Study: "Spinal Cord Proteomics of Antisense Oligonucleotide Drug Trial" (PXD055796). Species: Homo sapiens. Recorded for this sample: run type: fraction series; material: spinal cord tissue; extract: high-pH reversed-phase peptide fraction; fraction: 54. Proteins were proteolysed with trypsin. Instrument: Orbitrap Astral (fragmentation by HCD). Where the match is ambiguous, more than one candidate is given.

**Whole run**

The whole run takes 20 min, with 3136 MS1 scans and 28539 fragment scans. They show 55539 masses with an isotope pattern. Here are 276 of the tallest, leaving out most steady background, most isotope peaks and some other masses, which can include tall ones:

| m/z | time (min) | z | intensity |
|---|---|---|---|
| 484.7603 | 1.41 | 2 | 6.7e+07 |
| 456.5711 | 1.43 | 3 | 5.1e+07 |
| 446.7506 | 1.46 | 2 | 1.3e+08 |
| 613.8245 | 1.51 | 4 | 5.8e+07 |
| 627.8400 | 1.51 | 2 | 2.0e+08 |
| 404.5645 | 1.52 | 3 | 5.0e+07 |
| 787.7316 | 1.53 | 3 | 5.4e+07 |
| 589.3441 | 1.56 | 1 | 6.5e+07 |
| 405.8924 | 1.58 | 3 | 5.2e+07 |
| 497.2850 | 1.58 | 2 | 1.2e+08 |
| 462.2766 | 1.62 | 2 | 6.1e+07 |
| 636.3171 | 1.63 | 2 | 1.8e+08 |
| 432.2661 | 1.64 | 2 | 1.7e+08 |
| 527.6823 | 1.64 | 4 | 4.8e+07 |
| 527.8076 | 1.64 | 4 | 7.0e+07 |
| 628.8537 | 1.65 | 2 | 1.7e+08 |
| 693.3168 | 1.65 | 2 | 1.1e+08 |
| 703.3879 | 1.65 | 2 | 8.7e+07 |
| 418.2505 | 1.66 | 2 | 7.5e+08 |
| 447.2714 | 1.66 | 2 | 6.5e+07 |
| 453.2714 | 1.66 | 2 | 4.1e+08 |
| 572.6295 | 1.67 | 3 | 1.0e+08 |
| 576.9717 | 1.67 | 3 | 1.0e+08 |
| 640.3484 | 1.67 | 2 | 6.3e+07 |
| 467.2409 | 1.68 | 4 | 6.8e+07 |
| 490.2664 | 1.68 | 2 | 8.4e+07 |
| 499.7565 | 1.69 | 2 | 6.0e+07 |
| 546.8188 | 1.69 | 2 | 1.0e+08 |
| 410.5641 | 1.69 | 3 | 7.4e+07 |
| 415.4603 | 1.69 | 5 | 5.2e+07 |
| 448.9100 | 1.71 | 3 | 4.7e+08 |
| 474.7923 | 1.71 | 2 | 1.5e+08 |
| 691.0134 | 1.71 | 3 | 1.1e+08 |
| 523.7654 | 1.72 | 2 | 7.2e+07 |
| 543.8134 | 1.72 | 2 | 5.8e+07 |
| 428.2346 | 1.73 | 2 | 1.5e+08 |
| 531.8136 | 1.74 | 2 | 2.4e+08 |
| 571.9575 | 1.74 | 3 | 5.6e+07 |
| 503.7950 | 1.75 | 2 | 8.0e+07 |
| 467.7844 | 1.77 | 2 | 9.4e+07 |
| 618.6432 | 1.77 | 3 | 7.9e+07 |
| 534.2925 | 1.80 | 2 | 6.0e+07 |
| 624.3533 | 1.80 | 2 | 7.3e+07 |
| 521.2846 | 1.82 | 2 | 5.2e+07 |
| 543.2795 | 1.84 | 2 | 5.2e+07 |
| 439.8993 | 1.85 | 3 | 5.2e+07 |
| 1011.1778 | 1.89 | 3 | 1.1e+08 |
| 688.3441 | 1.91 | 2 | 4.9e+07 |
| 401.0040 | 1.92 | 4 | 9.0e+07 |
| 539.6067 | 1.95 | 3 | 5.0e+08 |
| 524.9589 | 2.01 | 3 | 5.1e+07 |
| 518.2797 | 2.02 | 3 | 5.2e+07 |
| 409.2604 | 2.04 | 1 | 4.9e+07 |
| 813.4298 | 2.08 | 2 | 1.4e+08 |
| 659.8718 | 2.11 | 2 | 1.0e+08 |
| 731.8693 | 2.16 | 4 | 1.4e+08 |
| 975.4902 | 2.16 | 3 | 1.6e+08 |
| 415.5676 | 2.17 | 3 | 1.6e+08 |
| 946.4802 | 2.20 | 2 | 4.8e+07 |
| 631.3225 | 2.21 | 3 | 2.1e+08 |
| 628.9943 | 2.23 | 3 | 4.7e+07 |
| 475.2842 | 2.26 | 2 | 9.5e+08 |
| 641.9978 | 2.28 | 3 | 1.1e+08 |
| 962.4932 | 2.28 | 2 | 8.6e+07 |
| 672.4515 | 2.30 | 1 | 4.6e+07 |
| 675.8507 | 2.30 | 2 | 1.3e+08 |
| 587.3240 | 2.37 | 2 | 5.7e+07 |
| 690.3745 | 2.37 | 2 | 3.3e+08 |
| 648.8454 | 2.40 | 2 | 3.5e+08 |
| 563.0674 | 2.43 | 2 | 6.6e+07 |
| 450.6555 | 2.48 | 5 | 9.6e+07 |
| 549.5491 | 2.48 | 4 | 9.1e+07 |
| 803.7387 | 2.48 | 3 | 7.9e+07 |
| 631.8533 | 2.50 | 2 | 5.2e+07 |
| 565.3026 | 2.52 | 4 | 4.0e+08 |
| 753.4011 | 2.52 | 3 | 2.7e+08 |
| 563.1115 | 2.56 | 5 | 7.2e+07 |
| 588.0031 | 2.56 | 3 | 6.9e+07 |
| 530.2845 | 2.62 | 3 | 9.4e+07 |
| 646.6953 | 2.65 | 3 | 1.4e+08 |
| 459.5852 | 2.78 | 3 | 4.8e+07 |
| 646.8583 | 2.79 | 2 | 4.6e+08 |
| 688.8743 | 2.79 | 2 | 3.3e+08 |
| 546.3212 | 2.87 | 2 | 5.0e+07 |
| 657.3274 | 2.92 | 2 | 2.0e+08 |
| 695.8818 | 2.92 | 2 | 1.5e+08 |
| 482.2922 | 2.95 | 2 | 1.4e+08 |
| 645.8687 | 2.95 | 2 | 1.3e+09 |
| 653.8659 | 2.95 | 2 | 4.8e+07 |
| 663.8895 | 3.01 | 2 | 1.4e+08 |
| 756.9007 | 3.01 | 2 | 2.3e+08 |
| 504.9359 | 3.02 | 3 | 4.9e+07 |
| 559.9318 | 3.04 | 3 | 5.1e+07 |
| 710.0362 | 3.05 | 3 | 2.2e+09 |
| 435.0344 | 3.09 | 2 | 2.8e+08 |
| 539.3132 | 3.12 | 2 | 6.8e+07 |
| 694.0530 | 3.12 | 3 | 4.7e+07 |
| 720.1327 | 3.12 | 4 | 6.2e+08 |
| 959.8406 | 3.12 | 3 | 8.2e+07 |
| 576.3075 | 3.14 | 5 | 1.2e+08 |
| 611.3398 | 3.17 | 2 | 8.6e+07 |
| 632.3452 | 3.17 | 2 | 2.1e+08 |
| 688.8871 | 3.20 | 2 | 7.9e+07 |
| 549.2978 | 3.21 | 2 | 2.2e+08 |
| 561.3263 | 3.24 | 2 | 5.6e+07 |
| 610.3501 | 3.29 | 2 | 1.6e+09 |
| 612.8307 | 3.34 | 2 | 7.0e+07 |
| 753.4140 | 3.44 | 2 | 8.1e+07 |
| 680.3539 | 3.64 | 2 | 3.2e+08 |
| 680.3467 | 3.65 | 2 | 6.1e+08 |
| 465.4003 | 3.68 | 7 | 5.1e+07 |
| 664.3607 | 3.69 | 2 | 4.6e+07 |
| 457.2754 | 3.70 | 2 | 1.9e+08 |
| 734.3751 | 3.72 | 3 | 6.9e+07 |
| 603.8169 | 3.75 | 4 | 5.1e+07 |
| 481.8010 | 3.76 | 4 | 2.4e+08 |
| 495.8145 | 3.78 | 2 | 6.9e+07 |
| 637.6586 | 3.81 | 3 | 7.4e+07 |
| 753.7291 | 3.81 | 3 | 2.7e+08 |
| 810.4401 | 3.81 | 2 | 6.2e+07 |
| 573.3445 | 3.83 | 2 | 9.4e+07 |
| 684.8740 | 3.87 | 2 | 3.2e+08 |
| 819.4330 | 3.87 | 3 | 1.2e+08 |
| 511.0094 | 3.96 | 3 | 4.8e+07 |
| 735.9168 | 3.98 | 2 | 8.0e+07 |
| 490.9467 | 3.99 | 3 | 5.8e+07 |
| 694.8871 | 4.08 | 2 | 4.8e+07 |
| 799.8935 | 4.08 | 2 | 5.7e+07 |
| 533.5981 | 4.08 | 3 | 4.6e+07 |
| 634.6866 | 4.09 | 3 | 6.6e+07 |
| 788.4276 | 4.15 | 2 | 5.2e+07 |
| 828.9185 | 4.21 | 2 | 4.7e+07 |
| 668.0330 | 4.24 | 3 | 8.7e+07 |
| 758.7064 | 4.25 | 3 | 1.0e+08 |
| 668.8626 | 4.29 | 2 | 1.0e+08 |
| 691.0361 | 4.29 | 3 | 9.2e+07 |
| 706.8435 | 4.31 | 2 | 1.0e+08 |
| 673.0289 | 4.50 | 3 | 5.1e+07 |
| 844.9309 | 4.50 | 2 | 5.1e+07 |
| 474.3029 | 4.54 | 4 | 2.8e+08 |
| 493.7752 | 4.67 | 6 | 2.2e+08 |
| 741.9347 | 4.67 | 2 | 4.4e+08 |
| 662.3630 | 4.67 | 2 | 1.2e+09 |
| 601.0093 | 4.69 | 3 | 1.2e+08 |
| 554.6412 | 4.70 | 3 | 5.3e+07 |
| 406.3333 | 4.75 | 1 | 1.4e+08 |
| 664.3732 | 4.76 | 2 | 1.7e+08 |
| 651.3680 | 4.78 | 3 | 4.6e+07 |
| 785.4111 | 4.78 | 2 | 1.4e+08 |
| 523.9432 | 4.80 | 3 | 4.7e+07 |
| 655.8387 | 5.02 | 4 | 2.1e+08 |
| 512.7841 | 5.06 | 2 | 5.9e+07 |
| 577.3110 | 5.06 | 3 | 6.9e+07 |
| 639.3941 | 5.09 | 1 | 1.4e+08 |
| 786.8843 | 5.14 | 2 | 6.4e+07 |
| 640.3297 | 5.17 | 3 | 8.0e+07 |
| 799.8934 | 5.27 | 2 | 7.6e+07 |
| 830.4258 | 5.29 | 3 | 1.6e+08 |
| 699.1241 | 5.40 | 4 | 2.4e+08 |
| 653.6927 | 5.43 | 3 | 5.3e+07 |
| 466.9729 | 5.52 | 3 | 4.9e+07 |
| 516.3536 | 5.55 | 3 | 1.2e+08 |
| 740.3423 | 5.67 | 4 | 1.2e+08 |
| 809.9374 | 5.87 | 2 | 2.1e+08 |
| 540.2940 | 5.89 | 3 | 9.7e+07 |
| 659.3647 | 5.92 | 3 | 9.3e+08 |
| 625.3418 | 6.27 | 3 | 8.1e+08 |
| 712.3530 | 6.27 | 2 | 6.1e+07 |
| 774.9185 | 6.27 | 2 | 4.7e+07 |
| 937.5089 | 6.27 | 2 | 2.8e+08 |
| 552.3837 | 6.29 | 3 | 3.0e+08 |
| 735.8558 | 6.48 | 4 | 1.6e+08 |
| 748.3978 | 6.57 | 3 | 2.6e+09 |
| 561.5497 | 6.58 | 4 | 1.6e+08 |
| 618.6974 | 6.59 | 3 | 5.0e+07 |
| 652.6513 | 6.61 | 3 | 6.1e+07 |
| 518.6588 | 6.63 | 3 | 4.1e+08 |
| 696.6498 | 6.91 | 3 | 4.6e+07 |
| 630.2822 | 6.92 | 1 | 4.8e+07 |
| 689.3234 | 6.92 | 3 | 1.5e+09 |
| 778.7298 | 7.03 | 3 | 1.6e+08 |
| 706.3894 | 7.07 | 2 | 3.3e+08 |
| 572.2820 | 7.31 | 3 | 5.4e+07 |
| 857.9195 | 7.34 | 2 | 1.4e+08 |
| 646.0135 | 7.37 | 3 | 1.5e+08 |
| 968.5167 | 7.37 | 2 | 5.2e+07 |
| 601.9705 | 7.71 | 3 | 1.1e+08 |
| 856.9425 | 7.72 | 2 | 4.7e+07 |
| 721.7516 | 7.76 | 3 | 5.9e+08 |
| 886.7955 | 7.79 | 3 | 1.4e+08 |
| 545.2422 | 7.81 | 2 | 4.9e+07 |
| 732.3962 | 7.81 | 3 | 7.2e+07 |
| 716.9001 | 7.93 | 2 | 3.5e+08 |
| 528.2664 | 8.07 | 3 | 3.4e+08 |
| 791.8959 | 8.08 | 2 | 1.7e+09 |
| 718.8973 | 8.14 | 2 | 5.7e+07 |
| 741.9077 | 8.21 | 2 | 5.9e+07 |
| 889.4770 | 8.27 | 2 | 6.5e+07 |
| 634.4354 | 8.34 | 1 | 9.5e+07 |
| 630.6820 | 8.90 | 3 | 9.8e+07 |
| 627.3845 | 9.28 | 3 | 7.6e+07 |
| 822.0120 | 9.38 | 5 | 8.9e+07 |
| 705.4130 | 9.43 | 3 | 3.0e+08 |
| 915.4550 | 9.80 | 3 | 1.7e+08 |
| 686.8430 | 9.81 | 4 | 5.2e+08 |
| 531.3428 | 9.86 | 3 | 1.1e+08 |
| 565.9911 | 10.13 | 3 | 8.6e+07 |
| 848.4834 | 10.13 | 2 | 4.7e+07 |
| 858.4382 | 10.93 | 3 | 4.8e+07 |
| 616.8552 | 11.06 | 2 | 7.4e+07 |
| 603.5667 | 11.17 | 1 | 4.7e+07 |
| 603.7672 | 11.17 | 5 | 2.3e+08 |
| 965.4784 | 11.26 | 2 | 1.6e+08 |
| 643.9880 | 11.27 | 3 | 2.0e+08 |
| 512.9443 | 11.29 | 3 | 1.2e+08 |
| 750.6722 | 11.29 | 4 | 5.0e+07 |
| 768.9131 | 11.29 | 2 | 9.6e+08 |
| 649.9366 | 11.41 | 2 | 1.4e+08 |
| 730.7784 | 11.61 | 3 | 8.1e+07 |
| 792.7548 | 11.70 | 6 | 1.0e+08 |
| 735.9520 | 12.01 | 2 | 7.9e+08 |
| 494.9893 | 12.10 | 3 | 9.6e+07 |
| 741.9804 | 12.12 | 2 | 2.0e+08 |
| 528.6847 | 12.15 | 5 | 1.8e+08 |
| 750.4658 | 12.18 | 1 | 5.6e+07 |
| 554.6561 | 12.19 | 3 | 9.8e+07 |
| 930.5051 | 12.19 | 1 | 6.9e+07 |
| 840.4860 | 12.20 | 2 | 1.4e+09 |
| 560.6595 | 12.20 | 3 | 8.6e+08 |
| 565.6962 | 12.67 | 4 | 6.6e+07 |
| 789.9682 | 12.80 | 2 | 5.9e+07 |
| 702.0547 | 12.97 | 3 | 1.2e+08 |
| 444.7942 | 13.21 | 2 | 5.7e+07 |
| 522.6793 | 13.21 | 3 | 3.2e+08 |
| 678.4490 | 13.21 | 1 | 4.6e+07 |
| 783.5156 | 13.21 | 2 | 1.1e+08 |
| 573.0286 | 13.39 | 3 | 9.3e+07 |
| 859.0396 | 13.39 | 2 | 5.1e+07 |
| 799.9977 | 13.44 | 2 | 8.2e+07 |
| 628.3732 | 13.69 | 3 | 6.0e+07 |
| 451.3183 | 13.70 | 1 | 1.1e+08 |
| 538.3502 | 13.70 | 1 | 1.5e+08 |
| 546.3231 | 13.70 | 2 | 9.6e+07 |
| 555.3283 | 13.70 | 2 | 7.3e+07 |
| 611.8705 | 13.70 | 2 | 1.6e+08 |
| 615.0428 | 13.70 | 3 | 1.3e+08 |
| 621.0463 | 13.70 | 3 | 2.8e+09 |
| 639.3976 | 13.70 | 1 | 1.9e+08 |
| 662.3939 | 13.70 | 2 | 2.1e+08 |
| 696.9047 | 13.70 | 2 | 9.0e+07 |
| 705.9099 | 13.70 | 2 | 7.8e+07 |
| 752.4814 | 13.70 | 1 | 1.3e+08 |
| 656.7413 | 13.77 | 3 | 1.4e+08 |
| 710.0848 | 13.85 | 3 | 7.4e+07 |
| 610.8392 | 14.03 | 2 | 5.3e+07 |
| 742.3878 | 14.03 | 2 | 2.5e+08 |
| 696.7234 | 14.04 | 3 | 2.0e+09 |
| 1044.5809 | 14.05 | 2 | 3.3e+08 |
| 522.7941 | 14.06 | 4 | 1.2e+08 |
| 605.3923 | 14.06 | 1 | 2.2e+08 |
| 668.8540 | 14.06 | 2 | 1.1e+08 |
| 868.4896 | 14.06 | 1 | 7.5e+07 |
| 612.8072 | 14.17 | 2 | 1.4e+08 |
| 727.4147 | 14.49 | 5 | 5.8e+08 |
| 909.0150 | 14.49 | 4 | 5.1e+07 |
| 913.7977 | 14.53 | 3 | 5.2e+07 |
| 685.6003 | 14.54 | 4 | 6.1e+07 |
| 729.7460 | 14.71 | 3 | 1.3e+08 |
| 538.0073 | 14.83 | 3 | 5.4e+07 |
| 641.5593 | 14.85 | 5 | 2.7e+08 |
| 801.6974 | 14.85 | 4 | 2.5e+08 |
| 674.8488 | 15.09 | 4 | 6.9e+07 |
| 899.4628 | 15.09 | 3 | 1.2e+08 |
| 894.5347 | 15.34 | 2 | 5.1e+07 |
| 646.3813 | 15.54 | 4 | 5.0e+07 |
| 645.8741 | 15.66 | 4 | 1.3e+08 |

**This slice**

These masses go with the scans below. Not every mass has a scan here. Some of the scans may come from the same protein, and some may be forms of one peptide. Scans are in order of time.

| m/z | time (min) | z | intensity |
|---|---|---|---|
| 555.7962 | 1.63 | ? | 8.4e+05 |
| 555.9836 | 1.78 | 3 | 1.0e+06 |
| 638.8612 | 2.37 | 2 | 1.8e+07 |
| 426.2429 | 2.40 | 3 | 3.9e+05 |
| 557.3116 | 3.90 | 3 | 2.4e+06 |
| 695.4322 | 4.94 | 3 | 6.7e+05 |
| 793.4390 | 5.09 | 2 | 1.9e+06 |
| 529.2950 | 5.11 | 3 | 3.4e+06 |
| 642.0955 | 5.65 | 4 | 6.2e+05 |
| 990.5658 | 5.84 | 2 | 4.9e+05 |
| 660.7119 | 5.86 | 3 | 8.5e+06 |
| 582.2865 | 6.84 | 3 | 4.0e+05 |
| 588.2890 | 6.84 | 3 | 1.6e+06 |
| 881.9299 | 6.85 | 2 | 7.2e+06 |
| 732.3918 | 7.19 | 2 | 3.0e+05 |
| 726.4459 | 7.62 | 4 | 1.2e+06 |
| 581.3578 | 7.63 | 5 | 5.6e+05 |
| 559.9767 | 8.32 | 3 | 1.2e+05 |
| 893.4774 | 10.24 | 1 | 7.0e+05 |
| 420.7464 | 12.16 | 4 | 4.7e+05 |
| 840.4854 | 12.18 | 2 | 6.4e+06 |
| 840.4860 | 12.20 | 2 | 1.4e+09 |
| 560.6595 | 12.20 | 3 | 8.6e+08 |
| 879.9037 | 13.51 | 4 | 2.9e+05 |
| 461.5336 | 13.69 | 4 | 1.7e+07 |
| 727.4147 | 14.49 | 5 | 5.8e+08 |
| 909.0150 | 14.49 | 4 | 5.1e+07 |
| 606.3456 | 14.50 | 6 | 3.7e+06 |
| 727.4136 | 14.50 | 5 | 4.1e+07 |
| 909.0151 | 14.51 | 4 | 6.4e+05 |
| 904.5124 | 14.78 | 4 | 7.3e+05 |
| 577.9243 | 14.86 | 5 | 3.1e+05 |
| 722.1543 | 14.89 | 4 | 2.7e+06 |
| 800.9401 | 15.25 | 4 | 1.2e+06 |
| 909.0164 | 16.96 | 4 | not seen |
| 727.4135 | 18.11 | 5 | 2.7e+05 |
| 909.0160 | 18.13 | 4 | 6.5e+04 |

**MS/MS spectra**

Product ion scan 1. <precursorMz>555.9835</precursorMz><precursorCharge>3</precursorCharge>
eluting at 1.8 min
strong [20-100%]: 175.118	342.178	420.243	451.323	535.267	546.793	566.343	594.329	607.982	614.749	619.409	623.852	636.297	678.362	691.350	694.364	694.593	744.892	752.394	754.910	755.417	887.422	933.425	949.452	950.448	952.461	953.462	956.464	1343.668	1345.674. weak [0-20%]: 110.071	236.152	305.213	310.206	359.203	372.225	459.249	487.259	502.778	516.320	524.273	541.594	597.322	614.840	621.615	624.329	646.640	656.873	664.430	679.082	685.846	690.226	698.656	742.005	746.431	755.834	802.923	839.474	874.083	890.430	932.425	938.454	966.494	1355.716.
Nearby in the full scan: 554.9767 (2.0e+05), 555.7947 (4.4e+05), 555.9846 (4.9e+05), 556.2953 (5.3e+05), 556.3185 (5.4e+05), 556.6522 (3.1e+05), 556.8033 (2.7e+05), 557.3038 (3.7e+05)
Fragment assignments: y1 +K(+304.21) (451.323), y3 +PA (619.409), y3^2 (310.206), y7^2 (566.343), y8^2 +D (623.852), b1 +(+304.21)-D (420.243), b2 +D (535.267), b6^2 (524.273), y8-H2O^2 (614.840), tag ion (305.213)
Possible sequences: {"(+304.21)-DDLNERPAK(+304.21)": "probable, 90%"}
Protein: Transcriptional repressor NF-X1 (NFX1, Q12986)

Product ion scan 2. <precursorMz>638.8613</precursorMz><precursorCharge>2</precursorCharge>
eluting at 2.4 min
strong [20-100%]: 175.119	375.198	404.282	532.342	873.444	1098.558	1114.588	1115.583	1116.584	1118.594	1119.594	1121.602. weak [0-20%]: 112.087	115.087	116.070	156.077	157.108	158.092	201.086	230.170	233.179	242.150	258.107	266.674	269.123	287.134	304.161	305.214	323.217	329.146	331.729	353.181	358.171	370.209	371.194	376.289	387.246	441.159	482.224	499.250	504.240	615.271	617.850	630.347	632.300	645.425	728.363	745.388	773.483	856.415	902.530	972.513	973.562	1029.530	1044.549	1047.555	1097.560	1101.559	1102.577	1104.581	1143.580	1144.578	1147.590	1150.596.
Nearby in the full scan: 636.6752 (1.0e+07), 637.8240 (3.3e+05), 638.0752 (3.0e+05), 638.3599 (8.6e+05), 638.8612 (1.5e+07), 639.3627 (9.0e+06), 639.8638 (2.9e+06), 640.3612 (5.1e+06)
Fragment assignments: y1 +R (175.119), y2 +E (304.161), y3 +A (375.198), y4 +E (504.240), y5 +Q (632.300), y6 +L (745.388), y7 +Q (873.444), b1 +(+304.21)-V (404.282), b2 +Q (532.342), b3 +L (645.425), b4 +Q (773.483), b5 +E (902.530), b6 +A (973.562), y1-H2O (157.108), y1-NH3 (158.092), y2-NH3 (287.134), y3-NH3 (358.171), y5-NH3 (615.271), y6-NH3 (728.363), y7-NH3 (856.415), a1 (376.289), prec-NH3^2 (630.347), QEA internal (329.146), LQE-H2O internal (353.181), QLQ internal (370.209), LQE internal (371.194), QLQE internal (499.250), imm. R-NH3 (112.087), tag ion (305.214)
Possible sequences: {"(+304.21)-VQLQEAER": "confident, 99%"}
Protein: Kinectin (KTN1, Q86UP2)

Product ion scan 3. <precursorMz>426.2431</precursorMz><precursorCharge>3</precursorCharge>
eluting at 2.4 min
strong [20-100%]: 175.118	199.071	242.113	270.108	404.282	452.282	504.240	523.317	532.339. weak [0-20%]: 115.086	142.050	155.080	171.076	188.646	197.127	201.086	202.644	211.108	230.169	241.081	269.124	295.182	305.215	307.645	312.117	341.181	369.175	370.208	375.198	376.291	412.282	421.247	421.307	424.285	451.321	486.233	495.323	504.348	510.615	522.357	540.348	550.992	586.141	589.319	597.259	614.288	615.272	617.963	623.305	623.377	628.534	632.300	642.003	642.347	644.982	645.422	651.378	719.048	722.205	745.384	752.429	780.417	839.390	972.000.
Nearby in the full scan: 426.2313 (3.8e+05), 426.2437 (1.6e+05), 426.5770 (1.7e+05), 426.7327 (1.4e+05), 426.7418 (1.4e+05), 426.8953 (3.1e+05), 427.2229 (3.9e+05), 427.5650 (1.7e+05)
The same neutral mass as scan 2, at another charge and at about the same time. Recurring here: that scan's b1, b2, b3, y1, y3, y4, y5 and y6.
Fragment assignments: y1 +R (175.118), y3 +AE (375.198), y4 +E (504.240), y5 +Q (632.300), y6 +L (745.384), b1 +(+304.21)-V (404.282), b2 +Q (532.339), b3 +L (645.422), y4-H2O (486.233), y5-H2O (614.288), y5-NH3 (615.272), y5-H2O^2 (307.645), a1 (376.291), a2 (504.348), QLQ internal (370.208), tag ion (305.215)
Possible sequences: {"(+304.21)-VQLQEAER": "confident, 99%"}
Protein: Kinectin (KTN1, Q86UP2)

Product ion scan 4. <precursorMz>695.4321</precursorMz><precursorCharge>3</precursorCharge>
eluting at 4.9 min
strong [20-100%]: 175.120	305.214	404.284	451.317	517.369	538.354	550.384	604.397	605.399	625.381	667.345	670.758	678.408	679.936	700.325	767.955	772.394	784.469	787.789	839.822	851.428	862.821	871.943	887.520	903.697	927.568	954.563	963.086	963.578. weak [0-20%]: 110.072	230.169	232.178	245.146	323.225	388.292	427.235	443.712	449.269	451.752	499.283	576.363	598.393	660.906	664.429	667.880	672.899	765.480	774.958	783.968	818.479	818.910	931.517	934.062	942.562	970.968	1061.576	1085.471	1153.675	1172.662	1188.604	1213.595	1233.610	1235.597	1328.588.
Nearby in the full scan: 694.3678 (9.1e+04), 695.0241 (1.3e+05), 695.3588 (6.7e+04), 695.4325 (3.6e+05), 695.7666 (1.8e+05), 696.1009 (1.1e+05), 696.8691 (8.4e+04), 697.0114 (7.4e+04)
Fragment assignments: y1 +K(+304.21) (451.317), y2 +V (550.384), y3 +N (664.429), y4 +T (765.480), y9^2 (784.469), b1 +(+304.21)-V (404.284), b2 +L (517.369), b3 +S (604.397), b6 +PAD (887.520), b9^2 +K(+304.21)TN (767.955), PADK(+304.21)TN internal (931.517), tag ion (305.214)
Possible sequences: {"(+304.21)-VLSPADK(+304.21)TNVK(+304.21)": "confident, 99%"}
Protein: Hemoglobin subunit alpha (HBA1, P69905) (or a close relative)

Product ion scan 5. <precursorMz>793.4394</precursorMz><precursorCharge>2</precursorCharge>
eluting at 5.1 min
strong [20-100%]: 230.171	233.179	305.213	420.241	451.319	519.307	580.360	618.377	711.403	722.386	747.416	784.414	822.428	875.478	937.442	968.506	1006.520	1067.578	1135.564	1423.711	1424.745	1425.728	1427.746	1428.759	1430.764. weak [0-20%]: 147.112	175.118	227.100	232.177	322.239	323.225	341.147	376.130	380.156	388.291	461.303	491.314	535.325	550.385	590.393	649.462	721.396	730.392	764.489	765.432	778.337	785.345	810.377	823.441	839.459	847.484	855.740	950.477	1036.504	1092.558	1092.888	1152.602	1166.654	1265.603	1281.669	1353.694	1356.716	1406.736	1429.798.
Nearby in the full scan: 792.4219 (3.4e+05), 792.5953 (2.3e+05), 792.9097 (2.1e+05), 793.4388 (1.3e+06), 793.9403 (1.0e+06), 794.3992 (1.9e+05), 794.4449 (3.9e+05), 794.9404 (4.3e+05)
Fragment assignments: y1 +K(+304.21) (451.319), y2 +E (580.360), y3 +M (711.403), y4 +Q (839.459), y5 +E (968.506), y6 +V (1067.578), y7 +V (1166.654), b1 +(+304.21)-D (420.241), b2 +V (519.307), b3 +V (618.377), b4 +E (747.416), b5 +Q (875.478), b6 +M (1006.520), b7 +E (1135.564), y4-NH3 (822.428), a2 (491.314), a5 (847.484), tag ion (305.213)
Possible sequences: {"(+304.21)-DVVEQMEK(+304.21)": "confident, 99%"}
Protein: Kinectin (KTN1, Q86UP2)

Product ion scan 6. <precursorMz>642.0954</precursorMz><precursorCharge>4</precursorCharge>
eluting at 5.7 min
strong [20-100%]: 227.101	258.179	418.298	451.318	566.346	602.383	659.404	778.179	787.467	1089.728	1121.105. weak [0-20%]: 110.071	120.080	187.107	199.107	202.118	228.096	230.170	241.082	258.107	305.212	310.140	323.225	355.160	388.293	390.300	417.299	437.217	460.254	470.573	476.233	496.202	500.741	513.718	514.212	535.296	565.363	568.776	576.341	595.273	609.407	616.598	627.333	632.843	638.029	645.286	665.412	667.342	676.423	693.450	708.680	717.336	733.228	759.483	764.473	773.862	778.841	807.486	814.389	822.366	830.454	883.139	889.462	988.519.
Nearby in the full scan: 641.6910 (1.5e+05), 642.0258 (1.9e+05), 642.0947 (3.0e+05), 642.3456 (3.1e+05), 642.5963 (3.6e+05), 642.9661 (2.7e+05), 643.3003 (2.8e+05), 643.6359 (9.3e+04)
Fragment assignments: y1 +K(+304.21) (451.318), y2 +D (566.346), y3 +V (665.412), b1 +(+304.21)-I (418.298), b3 +PS (602.383), b4 +G (659.404), b5 +Q (787.467), a1 (390.300), QPE internal (355.160), PETAD internal (514.212), tag ion (305.212)
Possible sequences: {"(+304.21)-IPSGQPETADVSREQ(+0.98)VDK(+304.21)": "possible, 60%", "(+304.21)-IPSGQPETADVSREQVDK(+304.21) via the M+1 peak": "unlikely, 15%", "(+304.21)-IPSGQ(+0.98)PETADVSREQVDK(+304.21)": "unlikely, 5%"}
Either deamidation, or the instrument picked a heavier isotope.
Protein: Exopolyphosphatase PRUNE1 (PRUNE1, Q86TP1), if the peptide is right

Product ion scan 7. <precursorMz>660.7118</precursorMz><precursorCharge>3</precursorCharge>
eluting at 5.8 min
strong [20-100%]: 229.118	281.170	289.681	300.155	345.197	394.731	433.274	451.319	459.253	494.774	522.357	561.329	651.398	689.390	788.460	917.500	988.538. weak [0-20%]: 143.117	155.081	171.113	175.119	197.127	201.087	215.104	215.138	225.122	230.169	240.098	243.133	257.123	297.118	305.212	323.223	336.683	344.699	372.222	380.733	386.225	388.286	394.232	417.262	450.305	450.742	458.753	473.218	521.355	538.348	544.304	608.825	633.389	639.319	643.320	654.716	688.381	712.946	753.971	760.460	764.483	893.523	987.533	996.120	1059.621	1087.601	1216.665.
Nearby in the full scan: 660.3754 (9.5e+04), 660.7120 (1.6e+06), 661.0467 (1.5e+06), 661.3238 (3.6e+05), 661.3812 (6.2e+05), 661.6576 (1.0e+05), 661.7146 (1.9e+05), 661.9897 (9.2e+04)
Fragment assignments: y1 +K(+304.21) (451.319), y2 +A (522.357), y3 +E (651.398), y4 +L (764.483), y5 +E (893.523), b1 +(+304.21)-Q (433.274), b2 +Q (561.329), b3 +Q (689.390), b4 +V (788.460), b5 +E (917.500), b6 +A (988.538), b7 +V (1087.601), y3-H2O (633.389), b2-NH3 (544.304), a4 (760.460), prec-H2O^3 (654.716), AV-CO internal (143.117), AV internal (171.113), EA internal (201.087), EL-CO internal (215.138), EL-H2O internal (225.122), VE internal (229.118), EL internal (243.133), QQ internal (257.123), VEA internal (300.155), tag ion (305.212)
Possible sequences: {"(+304.21)-QQQVEAVELEAK(+304.21)": "confident, 99%"}
Protein: Kinectin (KTN1, Q86UP2)

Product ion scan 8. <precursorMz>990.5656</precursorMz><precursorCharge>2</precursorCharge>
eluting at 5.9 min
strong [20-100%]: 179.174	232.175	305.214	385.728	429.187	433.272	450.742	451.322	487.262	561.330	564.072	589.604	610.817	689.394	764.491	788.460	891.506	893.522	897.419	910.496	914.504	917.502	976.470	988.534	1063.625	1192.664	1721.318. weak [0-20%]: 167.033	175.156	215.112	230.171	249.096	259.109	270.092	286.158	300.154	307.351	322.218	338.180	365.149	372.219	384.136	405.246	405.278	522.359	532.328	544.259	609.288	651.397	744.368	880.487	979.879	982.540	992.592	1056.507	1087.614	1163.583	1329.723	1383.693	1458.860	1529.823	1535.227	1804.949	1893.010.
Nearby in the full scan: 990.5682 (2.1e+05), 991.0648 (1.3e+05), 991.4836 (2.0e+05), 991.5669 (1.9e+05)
The same neutral mass as scan 7, in a different charge state and at about the same time. The peaks in common include that scan's b5, b6, b7, y1, y2, y3, y4 and y5.
Fragment assignments: y1 +K(+304.21) (451.322), y2 +A (522.359), y3 +E (651.397), y4 +L (764.491), y5 +E (893.522), y6 +V (992.592), y7 +A (1063.625), y7^2 (532.328), y8 +E (1192.664), b1 +(+304.21)-Q (433.272), b2 +Q (561.330), b3 +Q (689.394), b4 +V (788.460), b5 +E (917.502), b6 +A (988.534), b7 +V (1087.614), b9 +EL (1329.723), b11 +EA (1529.823), a1 (405.278), VEA internal (300.154), tag ion (305.214)
Possible sequences: {"(+304.21)-QQQVEAVELEAK(+304.21)": "confident, 99%"}
Protein: Kinectin (KTN1, Q86UP2)

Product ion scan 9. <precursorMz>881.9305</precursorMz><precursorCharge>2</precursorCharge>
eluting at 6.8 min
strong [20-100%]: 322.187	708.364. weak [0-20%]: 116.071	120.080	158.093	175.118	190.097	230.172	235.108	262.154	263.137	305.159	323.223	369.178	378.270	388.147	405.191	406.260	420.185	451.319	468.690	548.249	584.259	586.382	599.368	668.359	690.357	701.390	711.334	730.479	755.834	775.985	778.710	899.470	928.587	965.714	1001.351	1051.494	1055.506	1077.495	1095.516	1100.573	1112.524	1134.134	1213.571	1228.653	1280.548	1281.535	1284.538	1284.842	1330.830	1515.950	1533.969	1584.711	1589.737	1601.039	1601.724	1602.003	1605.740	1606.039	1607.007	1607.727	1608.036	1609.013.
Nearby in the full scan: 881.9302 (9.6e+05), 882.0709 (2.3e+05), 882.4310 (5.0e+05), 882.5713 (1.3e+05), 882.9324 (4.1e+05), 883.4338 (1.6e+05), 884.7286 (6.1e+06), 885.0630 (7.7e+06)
Fragment assignments: y1 +R (175.118), y2 +F (322.187), y6 (708.364), y10 (1095.516), y10^2 (548.249), b1 +(+304.21)-T (406.260), b3 +FD (668.359), b7 (1055.506), b8 +G (1112.524), b9 +T (1213.571), y1-NH3 (158.093), y2-NH3 (305.159), y3-NH3 (420.185), y6-H2O (690.357), y10-H2O (1077.495), a1 (378.270), DTNG internal (388.147), imm. F (120.080)
Possible sequences: {"(+304.21)-TFDTNGDGTIDFR": "confident, 99%"}
Protein: Hippocalcin-like protein 1 (HPCAL1, P37235)

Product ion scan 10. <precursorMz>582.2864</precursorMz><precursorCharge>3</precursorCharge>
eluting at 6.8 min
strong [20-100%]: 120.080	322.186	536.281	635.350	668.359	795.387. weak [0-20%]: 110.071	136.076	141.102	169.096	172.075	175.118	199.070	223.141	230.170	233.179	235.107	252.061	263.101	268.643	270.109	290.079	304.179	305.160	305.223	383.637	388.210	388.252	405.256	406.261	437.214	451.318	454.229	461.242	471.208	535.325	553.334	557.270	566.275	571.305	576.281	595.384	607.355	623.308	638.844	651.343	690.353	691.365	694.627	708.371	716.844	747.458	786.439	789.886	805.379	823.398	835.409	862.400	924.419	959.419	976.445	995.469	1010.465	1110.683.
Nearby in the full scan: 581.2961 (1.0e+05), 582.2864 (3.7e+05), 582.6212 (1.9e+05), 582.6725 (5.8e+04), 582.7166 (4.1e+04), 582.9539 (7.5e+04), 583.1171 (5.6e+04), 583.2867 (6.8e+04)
Against scan 9, this peptide measures about 18.01 Da lighter. The peaks in common include that scan's b1, b3, y1, y2 and y6.
Fragment assignments: y1 +R (175.118), y2 +F (322.186), y3 +D (437.214), y5 +TI (651.343), y6 +G (708.371), y7 +D(-18.01) (805.379), y8 +G (862.400), y9 +N (976.445), b1 +(+304.21)-T (406.261), b2 +F (553.334), b3 +D (668.359), y2-H2O (304.179), y2-NH3 (305.160), y6-H2O (690.353), y9-NH3 (959.419), b2-H2O (535.325), prec-H2O^3 (576.281), FD-CO internal (235.107), FD internal (263.101), imm. F (120.080)
Possible sequences: {"(+304.21)-TFDTNGD(-18.01)GTIDFR": "likely, 65%", "(+304.21)-TFDTNGDGT(-18.01)IDFR": "unlikely, 20%"}
Localization is not certain.
Protein: Hippocalcin-like protein 1 (HPCAL1, P37235)

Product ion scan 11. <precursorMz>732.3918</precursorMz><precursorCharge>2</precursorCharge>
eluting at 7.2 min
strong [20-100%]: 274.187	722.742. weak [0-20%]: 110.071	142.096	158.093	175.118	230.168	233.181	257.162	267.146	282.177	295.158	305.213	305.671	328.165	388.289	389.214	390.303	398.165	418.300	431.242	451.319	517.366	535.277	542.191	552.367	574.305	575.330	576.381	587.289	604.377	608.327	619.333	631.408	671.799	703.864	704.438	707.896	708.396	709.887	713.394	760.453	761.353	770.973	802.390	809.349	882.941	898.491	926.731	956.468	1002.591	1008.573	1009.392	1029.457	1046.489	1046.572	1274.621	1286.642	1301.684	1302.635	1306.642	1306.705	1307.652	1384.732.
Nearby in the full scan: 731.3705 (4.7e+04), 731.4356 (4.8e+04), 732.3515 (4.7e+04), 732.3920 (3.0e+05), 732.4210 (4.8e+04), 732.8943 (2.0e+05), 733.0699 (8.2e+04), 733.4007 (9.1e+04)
Fragment assignments: y1 +R (175.118), y2 +V (274.187), y3 +D (389.214), y8 (1046.489), b1 +(+304.21)-I (418.300), b2 +V (517.366), b3 +N (631.408), b4 +E (760.453), y1-NH3 (158.093), y2-NH3 (257.162), y8-NH3 (1029.457), a1 (390.303), tag ion (305.213)
Possible sequences: {"(+304.21)-IVNEWEDVR": "confident, 99%"}
Protein: Ecotropic viral integration site 5 protein homolog (EVI5, O60447)

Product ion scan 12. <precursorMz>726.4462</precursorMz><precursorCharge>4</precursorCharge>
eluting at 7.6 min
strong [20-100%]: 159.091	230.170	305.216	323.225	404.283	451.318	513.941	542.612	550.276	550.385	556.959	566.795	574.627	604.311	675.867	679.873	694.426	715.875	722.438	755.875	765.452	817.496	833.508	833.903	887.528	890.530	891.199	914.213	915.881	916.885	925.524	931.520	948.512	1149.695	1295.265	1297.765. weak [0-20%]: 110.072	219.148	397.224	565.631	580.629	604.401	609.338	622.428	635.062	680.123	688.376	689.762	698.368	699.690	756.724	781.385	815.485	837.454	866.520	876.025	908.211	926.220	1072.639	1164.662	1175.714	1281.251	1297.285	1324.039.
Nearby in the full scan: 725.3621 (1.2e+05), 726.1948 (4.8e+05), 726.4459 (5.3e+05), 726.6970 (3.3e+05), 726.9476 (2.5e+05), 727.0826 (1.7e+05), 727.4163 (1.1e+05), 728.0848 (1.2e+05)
Fragment assignments: y1 +K(+304.21) (451.318), y3 +WG (694.426), y4 +A (765.452), y13^2 (1149.695), y15^3 +LS (833.508), b1 +(+304.21)-V (404.283), b3 +LS (604.401), b6 +PAD (887.528), b10^2 (817.496), imm. W (159.091), tag ion (305.216)
Possible sequences: {"(+304.21)-VLSPADK(+304.21)TNVK(+304.21)AAWGK(+304.21) via the M+1 peak": "likely, 75%"}
Protein: Hemoglobin subunit alpha (HBA1, P69905) (or a close relative), if the peptide is right

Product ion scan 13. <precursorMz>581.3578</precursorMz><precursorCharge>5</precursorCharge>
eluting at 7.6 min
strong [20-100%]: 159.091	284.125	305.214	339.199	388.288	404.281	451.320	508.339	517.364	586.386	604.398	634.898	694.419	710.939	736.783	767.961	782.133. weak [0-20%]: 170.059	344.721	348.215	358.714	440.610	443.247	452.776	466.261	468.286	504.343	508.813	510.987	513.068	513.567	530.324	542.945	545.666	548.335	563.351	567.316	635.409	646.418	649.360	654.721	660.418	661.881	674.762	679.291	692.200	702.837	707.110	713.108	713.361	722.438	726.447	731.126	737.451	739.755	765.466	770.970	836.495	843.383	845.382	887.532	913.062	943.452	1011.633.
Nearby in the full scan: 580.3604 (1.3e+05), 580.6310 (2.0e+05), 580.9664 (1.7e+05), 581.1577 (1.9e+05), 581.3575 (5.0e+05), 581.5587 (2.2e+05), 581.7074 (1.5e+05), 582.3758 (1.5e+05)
Fragment assignments: y1 +K(+304.21) (451.320), y2 +G (508.339), y3 +W (694.419), y4 +A (765.466), y5 +A (836.495), y6^2 +K(+304.21) (634.898), b1 +(+304.21)-V (404.281), b2 +L (517.364), b3 +S (604.398), b6 +PAD (887.532), b7^2 +K(+304.21) (660.418), b8^2 +T (710.939), b9^2 +N (767.961), b12^3 +VK(+304.21)A (713.108), b13^3 +A (736.783), y3-NH3^2 (339.199), b3-H2O (586.386), PAD internal (284.125), K(+304.21)A internal (504.343), DK(+304.21) internal (548.335), NVK(+304.21) internal (646.418), imm. W (159.091), tag ion (305.214)
Possible sequences: {"(+304.21)-VLSPADK(+304.21)TNVK(+304.21)AAWGK(+304.21) via the M+1 peak": "confident, 99%"}
Protein: Hemoglobin subunit alpha (HBA1, P69905) (or a close relative)

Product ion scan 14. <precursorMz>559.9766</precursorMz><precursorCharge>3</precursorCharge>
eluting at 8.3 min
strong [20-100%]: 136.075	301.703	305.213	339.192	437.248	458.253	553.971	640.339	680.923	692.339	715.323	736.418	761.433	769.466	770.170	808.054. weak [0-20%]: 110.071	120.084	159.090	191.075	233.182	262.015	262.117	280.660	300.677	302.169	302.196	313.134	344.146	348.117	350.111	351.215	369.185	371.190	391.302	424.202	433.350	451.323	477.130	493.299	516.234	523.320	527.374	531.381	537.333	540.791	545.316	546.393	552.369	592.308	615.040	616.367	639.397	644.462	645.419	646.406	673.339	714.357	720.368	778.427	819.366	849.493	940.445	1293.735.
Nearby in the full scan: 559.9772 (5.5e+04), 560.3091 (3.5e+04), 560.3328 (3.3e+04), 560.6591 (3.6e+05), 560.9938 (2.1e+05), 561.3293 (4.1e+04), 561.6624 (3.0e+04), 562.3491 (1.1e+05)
Fragment assignments: y1 +K(+304.21) (451.323), y2 +T (552.369), y3 +S (639.397), b2 +(+304.21)-LI (531.381), b3 +D (646.406), b4 +D (761.433), y4-H2O (736.418), prec-H2O^3 (553.971), IDD internal (344.146), imm. Y (136.075), tag ion (305.213)
Possible sequences: {"(+304.21)-LIDDYDSTK(+304.21)": "confident, 99%"}
Protein: Secretogranin-3 (SCG3, Q8WXD2)

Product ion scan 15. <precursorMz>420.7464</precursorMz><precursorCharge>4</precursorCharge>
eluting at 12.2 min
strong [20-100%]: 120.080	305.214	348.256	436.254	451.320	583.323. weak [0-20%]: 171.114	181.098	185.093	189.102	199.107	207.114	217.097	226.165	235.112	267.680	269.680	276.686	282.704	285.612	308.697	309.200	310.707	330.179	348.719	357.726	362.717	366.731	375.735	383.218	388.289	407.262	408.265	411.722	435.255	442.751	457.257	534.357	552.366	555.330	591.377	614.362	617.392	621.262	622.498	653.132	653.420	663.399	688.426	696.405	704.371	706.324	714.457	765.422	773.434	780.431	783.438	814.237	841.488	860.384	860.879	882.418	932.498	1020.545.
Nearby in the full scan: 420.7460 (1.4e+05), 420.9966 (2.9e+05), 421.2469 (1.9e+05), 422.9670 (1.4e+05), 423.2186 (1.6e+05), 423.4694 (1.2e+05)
Fragment assignments: y1 +K(+304.21) (451.320), y1^2 (226.165), y2 +T (552.366), y2^2 (276.686), y3 +T (653.420), y4^2 +P (375.735), b1 +(+304.21)-M (436.254), b2 +F (583.323), b3 +L (696.405), b4 +S (783.438), y2-H2O (534.357), y2-H2O^2 (267.680), y4-H2O^2 (366.731), b4-H2O (765.422), a1 (408.265), a2 (555.330), PT-CO internal (171.114), PT-H2O internal (181.098), PT internal (199.107), imm. F (120.080), tag ion (305.214)
Possible sequences: {"(+304.21)-MFLSFPTTK(+304.21)": "confident, 99%"}
Protein: Hemoglobin subunit alpha (HBA1, P69905) (or a close relative)

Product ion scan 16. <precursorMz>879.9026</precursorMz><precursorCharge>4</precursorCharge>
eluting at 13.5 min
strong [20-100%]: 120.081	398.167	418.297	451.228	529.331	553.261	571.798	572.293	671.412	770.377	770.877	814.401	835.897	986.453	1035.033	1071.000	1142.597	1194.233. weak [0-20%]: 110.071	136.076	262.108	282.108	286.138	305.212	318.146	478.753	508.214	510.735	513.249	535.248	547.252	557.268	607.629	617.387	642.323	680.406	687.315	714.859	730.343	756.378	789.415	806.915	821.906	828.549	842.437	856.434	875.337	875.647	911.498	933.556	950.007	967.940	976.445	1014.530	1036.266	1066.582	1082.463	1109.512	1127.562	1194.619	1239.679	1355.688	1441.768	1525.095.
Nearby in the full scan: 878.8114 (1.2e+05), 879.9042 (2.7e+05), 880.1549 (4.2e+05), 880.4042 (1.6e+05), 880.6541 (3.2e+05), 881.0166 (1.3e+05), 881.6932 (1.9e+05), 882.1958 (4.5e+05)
Fragment assignments: nothing assigned
Possible sequences: no reliable match

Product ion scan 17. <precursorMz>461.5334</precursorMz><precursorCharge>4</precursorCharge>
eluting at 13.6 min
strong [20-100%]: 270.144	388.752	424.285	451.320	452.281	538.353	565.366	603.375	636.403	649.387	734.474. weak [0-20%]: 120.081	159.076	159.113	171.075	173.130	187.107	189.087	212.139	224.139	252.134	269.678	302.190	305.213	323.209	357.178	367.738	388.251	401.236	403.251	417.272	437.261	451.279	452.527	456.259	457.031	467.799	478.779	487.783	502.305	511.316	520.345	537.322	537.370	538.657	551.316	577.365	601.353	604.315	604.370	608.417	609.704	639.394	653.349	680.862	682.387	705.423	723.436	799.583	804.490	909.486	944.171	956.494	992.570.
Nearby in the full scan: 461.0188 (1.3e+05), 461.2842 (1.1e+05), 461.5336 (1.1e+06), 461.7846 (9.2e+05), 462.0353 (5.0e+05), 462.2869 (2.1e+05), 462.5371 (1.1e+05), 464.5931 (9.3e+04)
Fragment assignments: y1 +K(+304.21) (451.320), y2 +S (538.353), y2^2 (269.678), y4 +LT(-18.01) (734.474), y4^2 (367.738), y5^2 +V (417.272), y6^2 +T (467.799), y7^2 +S (511.316), y9^2 +SV (604.370), b1 +(+304.21)-F (452.281), b2 +L (565.366), b3 +A (636.403), b4 +S (723.436), y2-H2O (520.345), y3-H2O (603.375), y3-H2O^2 (302.190), y7-H2O^2 (502.305), b4-H2O (705.423), b5-H2O (804.490), b7-H2O (992.570), a1 (424.285), a2 (537.370), a3 (608.417), prec-H2O^4 (457.031), AS internal (159.076), SV-CO internal (159.113), T(-18.01)S internal (171.075), SV internal (187.107), ST internal (189.087), imm. F (120.081), tag ion (305.213)
Possible sequences: {"(+304.21)-FLASVSTVLT(-18.01)SK(+304.21)": "likely, 80%"}
Protein: Hemoglobin subunit alpha (HBA1, P69905) (or a close relative), if the peptide is right

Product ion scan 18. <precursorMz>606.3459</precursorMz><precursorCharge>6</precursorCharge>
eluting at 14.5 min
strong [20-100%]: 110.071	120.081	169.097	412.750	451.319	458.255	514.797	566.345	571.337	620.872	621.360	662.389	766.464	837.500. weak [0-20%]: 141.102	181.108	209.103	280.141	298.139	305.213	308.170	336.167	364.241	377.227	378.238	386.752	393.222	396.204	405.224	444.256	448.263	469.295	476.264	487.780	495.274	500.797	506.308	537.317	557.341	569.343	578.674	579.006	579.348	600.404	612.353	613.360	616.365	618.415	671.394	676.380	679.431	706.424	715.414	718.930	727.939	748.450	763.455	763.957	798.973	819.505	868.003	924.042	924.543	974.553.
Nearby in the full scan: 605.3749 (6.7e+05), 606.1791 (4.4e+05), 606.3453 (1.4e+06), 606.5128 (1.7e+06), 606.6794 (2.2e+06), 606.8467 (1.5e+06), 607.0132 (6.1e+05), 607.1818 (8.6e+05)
Fragment assignments: y1 +K(+304.21) (451.319), y2 +D (566.345), y3 +L (679.431), y4 +S (766.464), y5 +A (837.500), y6 +H (974.553), y6^2 (487.780), y7^2 +V (537.317), y9^2 +PA (621.360), y10^3 +T (448.263), b3 +(+304.21)-LLS (618.415), b4^2 +H (378.238), b5^2 +C(+57.02) (458.255), b6^2 +L (514.797), b7^2 +L (571.337), b8^2 +V (620.872), b9^2 +T (671.394), b10^2 +L (727.939), b11^2 +A (763.455), b12^2 +A (798.973), b13^3 +H (578.674), b14^2 +L (924.042), b14^3 (616.365), b17^3 +PAE (715.414), y4-H2O (748.450), y9-H2O^2 (612.353), b3-H2O (600.404), b9-H2O^2 (662.389), b10-H2O^2 (718.930), PA-CO internal (141.102), PA internal (169.097), AH-CO internal (181.108), AH internal (209.103), AAH internal (280.141), PAE internal (298.139), AVH internal (308.170), LAAH internal (393.222), PAVH internal (405.224), PAVHA internal (476.264), imm. H (110.071), imm. F (120.081), tag ion (305.213), b13^3 13C (579.006), b11^2 13C (763.957), b14^2 13C (924.543)
Possible sequences: {"(+304.21)-LLSHC(+57.02)LLVTLAAHLPAEFTPAVHASLDK(+304.21)": "confident, 99%"}
Protein: Hemoglobin subunit alpha (HBA1, P69905) (or a close relative)

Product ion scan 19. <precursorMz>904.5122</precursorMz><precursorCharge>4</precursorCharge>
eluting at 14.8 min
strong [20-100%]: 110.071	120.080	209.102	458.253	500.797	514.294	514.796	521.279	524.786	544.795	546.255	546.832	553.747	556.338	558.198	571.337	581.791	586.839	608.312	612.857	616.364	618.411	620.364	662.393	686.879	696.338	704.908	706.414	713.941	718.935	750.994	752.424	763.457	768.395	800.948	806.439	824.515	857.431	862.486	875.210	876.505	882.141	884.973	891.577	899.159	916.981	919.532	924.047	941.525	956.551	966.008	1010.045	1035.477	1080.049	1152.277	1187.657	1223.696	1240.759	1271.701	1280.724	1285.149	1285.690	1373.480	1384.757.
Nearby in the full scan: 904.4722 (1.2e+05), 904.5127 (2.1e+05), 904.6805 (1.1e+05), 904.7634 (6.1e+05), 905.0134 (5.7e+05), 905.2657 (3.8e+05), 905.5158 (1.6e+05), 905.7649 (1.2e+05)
Fragment assignments: y6 (956.551), y9 +PAV (1223.696), y12^2 +EFT (800.948), y14^2 +PA (884.973), y15^2 +L (941.525), y16^2 +H (1010.045), b3 +(+304.21)-LLS (618.411), b5^2 +HC(+57.02) (458.253), b6^2 +L (514.796), b7^2 +L (571.337), b8 +V (1240.759), b11^2 +TLA (763.457), b14^2 +AHL (924.047), b14^3 (616.364), b21^2 (1280.724), y3-NH3 (662.393), b10-H2O^2 (718.935), b19-H2O^2 (1187.657), b21-H2O^2 (1271.701), AH internal (209.102), PAEFT internal (546.255), imm. H (110.071), imm. F (120.080)
Possible sequences: {"(+304.21)-LLSHC(+57.02)LLVTLAAHLPAEFTPAVHAS(-18.01)LDK(+304.21)": "unlikely, 20%", "(+304.21)-LLSHC(+57.02)LLVTLAAHLPAEFTPAVHASLD(-18.01)K(+304.21)": "unlikely, 20%"}
Localization is not certain.
Protein: Hemoglobin subunit alpha (HBA1, P69905) (or a close relative), if the peptide is right

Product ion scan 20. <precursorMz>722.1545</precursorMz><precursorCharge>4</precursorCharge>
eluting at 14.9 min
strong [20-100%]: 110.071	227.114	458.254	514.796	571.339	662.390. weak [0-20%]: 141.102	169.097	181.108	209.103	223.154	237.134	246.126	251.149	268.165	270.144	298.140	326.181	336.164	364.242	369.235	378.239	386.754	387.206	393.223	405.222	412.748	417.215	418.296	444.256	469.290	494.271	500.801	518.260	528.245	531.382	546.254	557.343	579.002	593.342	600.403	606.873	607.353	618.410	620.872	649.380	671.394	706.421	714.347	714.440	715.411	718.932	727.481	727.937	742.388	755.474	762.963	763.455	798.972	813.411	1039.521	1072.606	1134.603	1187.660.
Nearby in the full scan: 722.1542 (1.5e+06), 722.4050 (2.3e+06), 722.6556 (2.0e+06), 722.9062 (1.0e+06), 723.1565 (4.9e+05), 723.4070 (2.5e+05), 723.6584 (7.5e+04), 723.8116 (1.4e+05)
Compared with scan 18, the neutral mass is about 747.44 Da lighter. Recurring here: that scan's b6^2, b7^2, b8^2, b9^2, b10^2, b11^2, b12^2 and b17^3. Shifted by that mass: that scan's y6 to 227.114 (y2 here).
Fragment assignments: y2 +HA (227.114), y3 +V (326.181), y5 +PA (494.271), y7 +FT (742.388), y10 +PAE (1039.521), y21^2 (1134.603), b1 +(+304.21)-L (418.296), b2 +L (531.382), b3 +S (618.410), b4 +H (755.474), b4^2 (378.239), b5^2 +C(+57.02) (458.254), b6^2 +L (514.796), b7^2 +L (571.339), b8^2 +V (620.872), b9^2 +T (671.394), b10^2 +L (727.937), b11^2 +A (763.455), b12^2 +A (798.972), b17^2 (1072.606), b17^3 (715.411), y2-H2O (209.103), b3-H2O (600.403), b4-H2O^2 (369.235), b9-H2O^2 (662.390), b10-H2O^2 (718.932), b19-H2O^2 (1187.660), a4 (727.481), PA-CO internal (141.102), PA internal (169.097), HL-CO internal (223.154), VH internal (237.134), HL internal (251.149), PAV internal (268.165), TPA internal (270.144), PAE internal (298.140), C(+57.02)LL internal (387.206), LAAH internal (393.223), PAVH internal (405.222), PAEFT internal (546.254), imm. H (110.071)
Possible sequences: {"(+304.21)-LLSHC(+57.02)LLVTLAAHLPAEFTPAVHA": "confident, 99%"}
Protein: Hemoglobin subunit alpha (HBA1, P69905) (or a close relative)

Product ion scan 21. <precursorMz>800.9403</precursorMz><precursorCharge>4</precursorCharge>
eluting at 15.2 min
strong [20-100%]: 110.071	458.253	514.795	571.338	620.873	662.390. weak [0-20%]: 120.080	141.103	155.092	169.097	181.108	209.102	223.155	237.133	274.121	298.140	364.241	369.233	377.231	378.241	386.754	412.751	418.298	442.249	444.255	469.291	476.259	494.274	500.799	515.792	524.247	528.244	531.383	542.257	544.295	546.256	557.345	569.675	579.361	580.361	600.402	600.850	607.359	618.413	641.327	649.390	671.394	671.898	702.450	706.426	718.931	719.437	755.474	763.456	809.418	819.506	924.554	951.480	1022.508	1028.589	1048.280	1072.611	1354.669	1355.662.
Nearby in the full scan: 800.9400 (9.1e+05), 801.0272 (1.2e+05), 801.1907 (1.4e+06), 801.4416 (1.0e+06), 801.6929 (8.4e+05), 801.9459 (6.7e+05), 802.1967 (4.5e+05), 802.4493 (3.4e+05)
Relative to scan 20, this peptide measures about 315.14 Da heavier. Shared peaks include scan 20's b4^2, b5^2, b6^2, b7^2, b8^2, b9^2, b11^2 and b17^2. Shifted by that mass: scan 20's y2 to 542.257 (y5 here), y3 to 641.327 (y6 here), y5 to 809.418 (y8 here), y10 to 1354.669 (y13 here).
Fragment assignments: y5 (542.257), y6 +V (641.327), y8 +PA (809.418), y13 (1354.669), b1 +(+304.21)-L (418.298), b2 +L (531.383), b3 +S (618.413), b4 +H (755.474), b4^2 (378.241), b5^2 +C(+57.02) (458.253), b6 +L (1028.589), b6^2 (514.795), b7^2 +L (571.338), b8^2 +V (620.873), b9^2 +T (671.394), b11^2 +LA (763.456), b17^2 (1072.611), y5-H2O (524.247), b3-H2O (600.402), b4-H2O^2 (369.233), b9-H2O^2 (662.390), b10-H2O^2 (718.931), PA-CO internal (141.103), PA internal (169.097), AH-CO internal (181.108), AH internal (209.102), VH internal (237.133), C(+57.02)L internal (274.121), PAE internal (298.140), PAVHA internal (476.259), PAEFT internal (546.256), imm. H (110.071), imm. F (120.080), b9^2 13C (671.898), y13 13C (1355.662)
Possible sequences: {"(+304.21)-LLSHC(+57.02)LLVTLAAHLPAEFTPAVHASLD": "confident, 99%"}
Protein: Hemoglobin subunit alpha (HBA1, P69905) (or a close relative)

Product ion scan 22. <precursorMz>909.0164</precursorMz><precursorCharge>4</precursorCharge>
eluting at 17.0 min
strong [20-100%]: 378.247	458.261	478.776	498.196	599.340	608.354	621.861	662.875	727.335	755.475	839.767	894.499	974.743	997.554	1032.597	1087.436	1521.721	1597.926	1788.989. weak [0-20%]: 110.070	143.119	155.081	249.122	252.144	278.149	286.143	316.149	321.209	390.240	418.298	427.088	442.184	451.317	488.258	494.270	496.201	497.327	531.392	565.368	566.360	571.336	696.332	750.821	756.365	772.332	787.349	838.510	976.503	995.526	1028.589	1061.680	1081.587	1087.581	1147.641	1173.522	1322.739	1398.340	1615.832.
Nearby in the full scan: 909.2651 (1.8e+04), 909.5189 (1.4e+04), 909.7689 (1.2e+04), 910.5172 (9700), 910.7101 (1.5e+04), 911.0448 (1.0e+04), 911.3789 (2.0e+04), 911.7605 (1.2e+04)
Same neutral mass as scan 18, at another charge, but 2 min later. Recurring here: scan 18's b4^2, b5^2, b7^2 and y1.
Fragment assignments: y1 +K(+304.21) (451.317), b1 +(+304.21)-L (418.298), b2 +L (531.392), b4 +SH (755.475), b4^2 (378.247), b5^2 +C(+57.02) (458.261), b6 +L (1028.589), b7^2 +L (571.336), y6-H2O^2 (478.776), y10-H2O^2 (662.875), y18-NH3^2 (1081.587), imm. H (110.070)
Possible sequences: {"(+304.21)-LLSHC(+57.02)LLVTLAAHLPAEFTPAVHASLDK(+304.21)": "probable, 90%"}
Protein: Hemoglobin subunit alpha (HBA1, P69905) (or a close relative)

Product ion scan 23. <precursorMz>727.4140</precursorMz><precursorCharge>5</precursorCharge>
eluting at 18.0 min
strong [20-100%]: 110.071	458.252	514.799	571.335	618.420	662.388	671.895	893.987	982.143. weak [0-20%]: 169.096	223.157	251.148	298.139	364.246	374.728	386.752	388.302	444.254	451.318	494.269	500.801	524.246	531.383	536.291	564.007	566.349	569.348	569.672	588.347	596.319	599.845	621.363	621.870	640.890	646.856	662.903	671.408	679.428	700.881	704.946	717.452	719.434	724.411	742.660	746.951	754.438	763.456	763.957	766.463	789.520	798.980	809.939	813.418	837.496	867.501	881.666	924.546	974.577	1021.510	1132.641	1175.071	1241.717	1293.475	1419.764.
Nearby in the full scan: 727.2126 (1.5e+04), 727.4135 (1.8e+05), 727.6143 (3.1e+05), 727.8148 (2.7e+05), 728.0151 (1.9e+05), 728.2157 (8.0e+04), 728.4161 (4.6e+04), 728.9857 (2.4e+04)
The same neutral mass as scan 18, at another charge, but 3 min later. Recurring here: scan 18's b11^2, b12^2, y1, y2, y3, y4, y5 and y9^2.
Fragment assignments: y1 +K(+304.21) (451.318), y2 +D (566.349), y3 +L (679.428), y4 +S (766.463), y5 +A (837.496), y6 +H (974.577), y9 +PAV (1241.717), y9^2 (621.363), y10^2 +T (671.895), y12^2 +EF (809.939), y14^2 +PA (893.987), y14^3 (596.319), b2 +(+304.21)-LL (531.383), b3 +S (618.420), b5^2 +HC(+57.02) (458.252), b6^2 +L (514.799), b7^2 +L (571.335), b9^2 +VT (671.408), b11^2 +LA (763.456), b12^2 +A (798.980), b13^2 +H (867.501), y4-H2O^2 (374.728), b9-H2O^2 (662.388), PA internal (169.096), HL-CO internal (223.157), HL internal (251.148), PAE internal (298.139), imm. H (110.071), y9^2 13C (621.870), b11^2 13C (763.957)
Possible sequences: {"(+304.21)-LLSHC(+57.02)LLVTLAAHLPAEFTPAVHASLDK(+304.21)": "confident, 99%"}
Protein: Hemoglobin subunit alpha (HBA1, P69905) (or a close relative)

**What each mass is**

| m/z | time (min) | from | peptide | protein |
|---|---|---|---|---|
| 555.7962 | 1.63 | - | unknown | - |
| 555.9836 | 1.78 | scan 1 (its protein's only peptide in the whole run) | (+304.21)-DDLNERPAK(+304.21) | NFX1 (rests on one peptide) |
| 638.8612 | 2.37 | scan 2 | (+304.21)-VQLQEAER | KTN1 |
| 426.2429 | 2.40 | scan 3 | (+304.21)-VQLQEAER | KTN1 |
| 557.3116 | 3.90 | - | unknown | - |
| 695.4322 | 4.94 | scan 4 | (+304.21)-VLSPADK(+304.21)TNVK(+304.21) | HBA1 (or a close relative) |
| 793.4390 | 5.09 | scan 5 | (+304.21)-DVVEQMEK(+304.21) | KTN1 |
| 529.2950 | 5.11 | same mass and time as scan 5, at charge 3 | (+304.21)-DVVEQMEK(+304.21) | KTN1 |
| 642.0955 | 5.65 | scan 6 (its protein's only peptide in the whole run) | (+304.21)-IPSGQPETADVSREQ(+0.98)VDK(+304.21) (uncertain) | PRUNE1, if the peptide is right (rests on one peptide) |
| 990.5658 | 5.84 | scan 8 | (+304.21)-QQQVEAVELEAK(+304.21) | KTN1 |
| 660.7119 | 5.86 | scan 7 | (+304.21)-QQQVEAVELEAK(+304.21) | KTN1 |
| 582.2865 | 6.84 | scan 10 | (+304.21)-TFDTNGD(-18.01)GTIDFR (site uncertain) | HPCAL1 |
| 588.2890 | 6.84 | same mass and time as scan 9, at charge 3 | (+304.21)-TFDTNGDGTIDFR | HPCAL1 |
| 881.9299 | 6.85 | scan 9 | (+304.21)-TFDTNGDGTIDFR | HPCAL1 |
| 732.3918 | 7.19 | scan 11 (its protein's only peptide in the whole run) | (+304.21)-IVNEWEDVR | EVI5 (rests on one peptide) |
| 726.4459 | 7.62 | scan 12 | (+304.21)-VLSPADK(+304.21)TNVK(+304.21)AAWGK(+304.21) via the M+1 peak (uncertain) | HBA1 (or a close relative), if the peptide is right |
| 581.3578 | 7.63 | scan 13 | (+304.21)-VLSPADK(+304.21)TNVK(+304.21)AAWGK(+304.21) via the M+1 peak | HBA1 (or a close relative) |
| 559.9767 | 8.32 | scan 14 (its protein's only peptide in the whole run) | (+304.21)-LIDDYDSTK(+304.21) | SCG3 (rests on one peptide) |
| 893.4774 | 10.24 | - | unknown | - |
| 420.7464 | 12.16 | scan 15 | (+304.21)-MFLSFPTTK(+304.21) | HBA1 (or a close relative) |
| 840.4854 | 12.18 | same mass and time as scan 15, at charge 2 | (+304.21)-MFLSFPTTK(+304.21) | HBA1 (or a close relative) |
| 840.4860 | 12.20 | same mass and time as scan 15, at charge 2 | (+304.21)-MFLSFPTTK(+304.21) | HBA1 (or a close relative) |
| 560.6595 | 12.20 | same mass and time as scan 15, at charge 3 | (+304.21)-MFLSFPTTK(+304.21) | HBA1 (or a close relative) |
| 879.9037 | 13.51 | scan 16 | unknown | - |
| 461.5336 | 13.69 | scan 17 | (+304.21)-FLASVSTVLT(-18.01)SK(+304.21) (uncertain) | HBA1 (or a close relative), if the peptide is right |
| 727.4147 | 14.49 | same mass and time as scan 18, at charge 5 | (+304.21)-LLSHC(+57.02)LLVTLAAHLPAEFTPAVHASLDK(+304.21) | HBA1 (or a close relative) |
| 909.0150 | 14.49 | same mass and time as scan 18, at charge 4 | (+304.21)-LLSHC(+57.02)LLVTLAAHLPAEFTPAVHASLDK(+304.21) | HBA1 (or a close relative) |
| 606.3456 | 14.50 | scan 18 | (+304.21)-LLSHC(+57.02)LLVTLAAHLPAEFTPAVHASLDK(+304.21) | HBA1 (or a close relative) |
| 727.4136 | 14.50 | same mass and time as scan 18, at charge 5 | (+304.21)-LLSHC(+57.02)LLVTLAAHLPAEFTPAVHASLDK(+304.21) | HBA1 (or a close relative) |
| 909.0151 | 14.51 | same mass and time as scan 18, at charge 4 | (+304.21)-LLSHC(+57.02)LLVTLAAHLPAEFTPAVHASLDK(+304.21) | HBA1 (or a close relative) |
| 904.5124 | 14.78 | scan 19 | (+304.21)-LLSHC(+57.02)LLVTLAAHLPAEFTPAVHAS(-18.01)LDK(+304.21) (only a guess) | HBA1 (or a close relative), if the peptide is right |
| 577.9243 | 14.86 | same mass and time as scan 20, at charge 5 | (+304.21)-LLSHC(+57.02)LLVTLAAHLPAEFTPAVHA | HBA1 (or a close relative) |
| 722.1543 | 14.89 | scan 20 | (+304.21)-LLSHC(+57.02)LLVTLAAHLPAEFTPAVHA | HBA1 (or a close relative) |
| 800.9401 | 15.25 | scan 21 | (+304.21)-LLSHC(+57.02)LLVTLAAHLPAEFTPAVHASLD | HBA1 (or a close relative) |
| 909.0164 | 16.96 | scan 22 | (+304.21)-LLSHC(+57.02)LLVTLAAHLPAEFTPAVHASLDK(+304.21) | HBA1 (or a close relative) |
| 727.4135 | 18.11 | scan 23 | (+304.21)-LLSHC(+57.02)LLVTLAAHLPAEFTPAVHASLDK(+304.21) | HBA1 (or a close relative) |
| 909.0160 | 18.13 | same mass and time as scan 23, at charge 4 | (+304.21)-LLSHC(+57.02)LLVTLAAHLPAEFTPAVHASLDK(+304.21) | HBA1 (or a close relative) |

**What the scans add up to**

- Scans 2, 3, 5, 7 and 8: 3 peptides of Kinectin (KTN1, Q86UP2). These scans cover residues 488-495, 728-735 and 1062-1073 of its 1357 residues.
- Scans 4, 13, 15, 18, 20, 21, 22 and 23: 6 peptides of Hemoglobin subunit alpha (HBA1, P69905). These scans cover residues 2-17, 33-41 and 101-128 of its 142 residues. Scans 12, 17 and 19 may belong here too.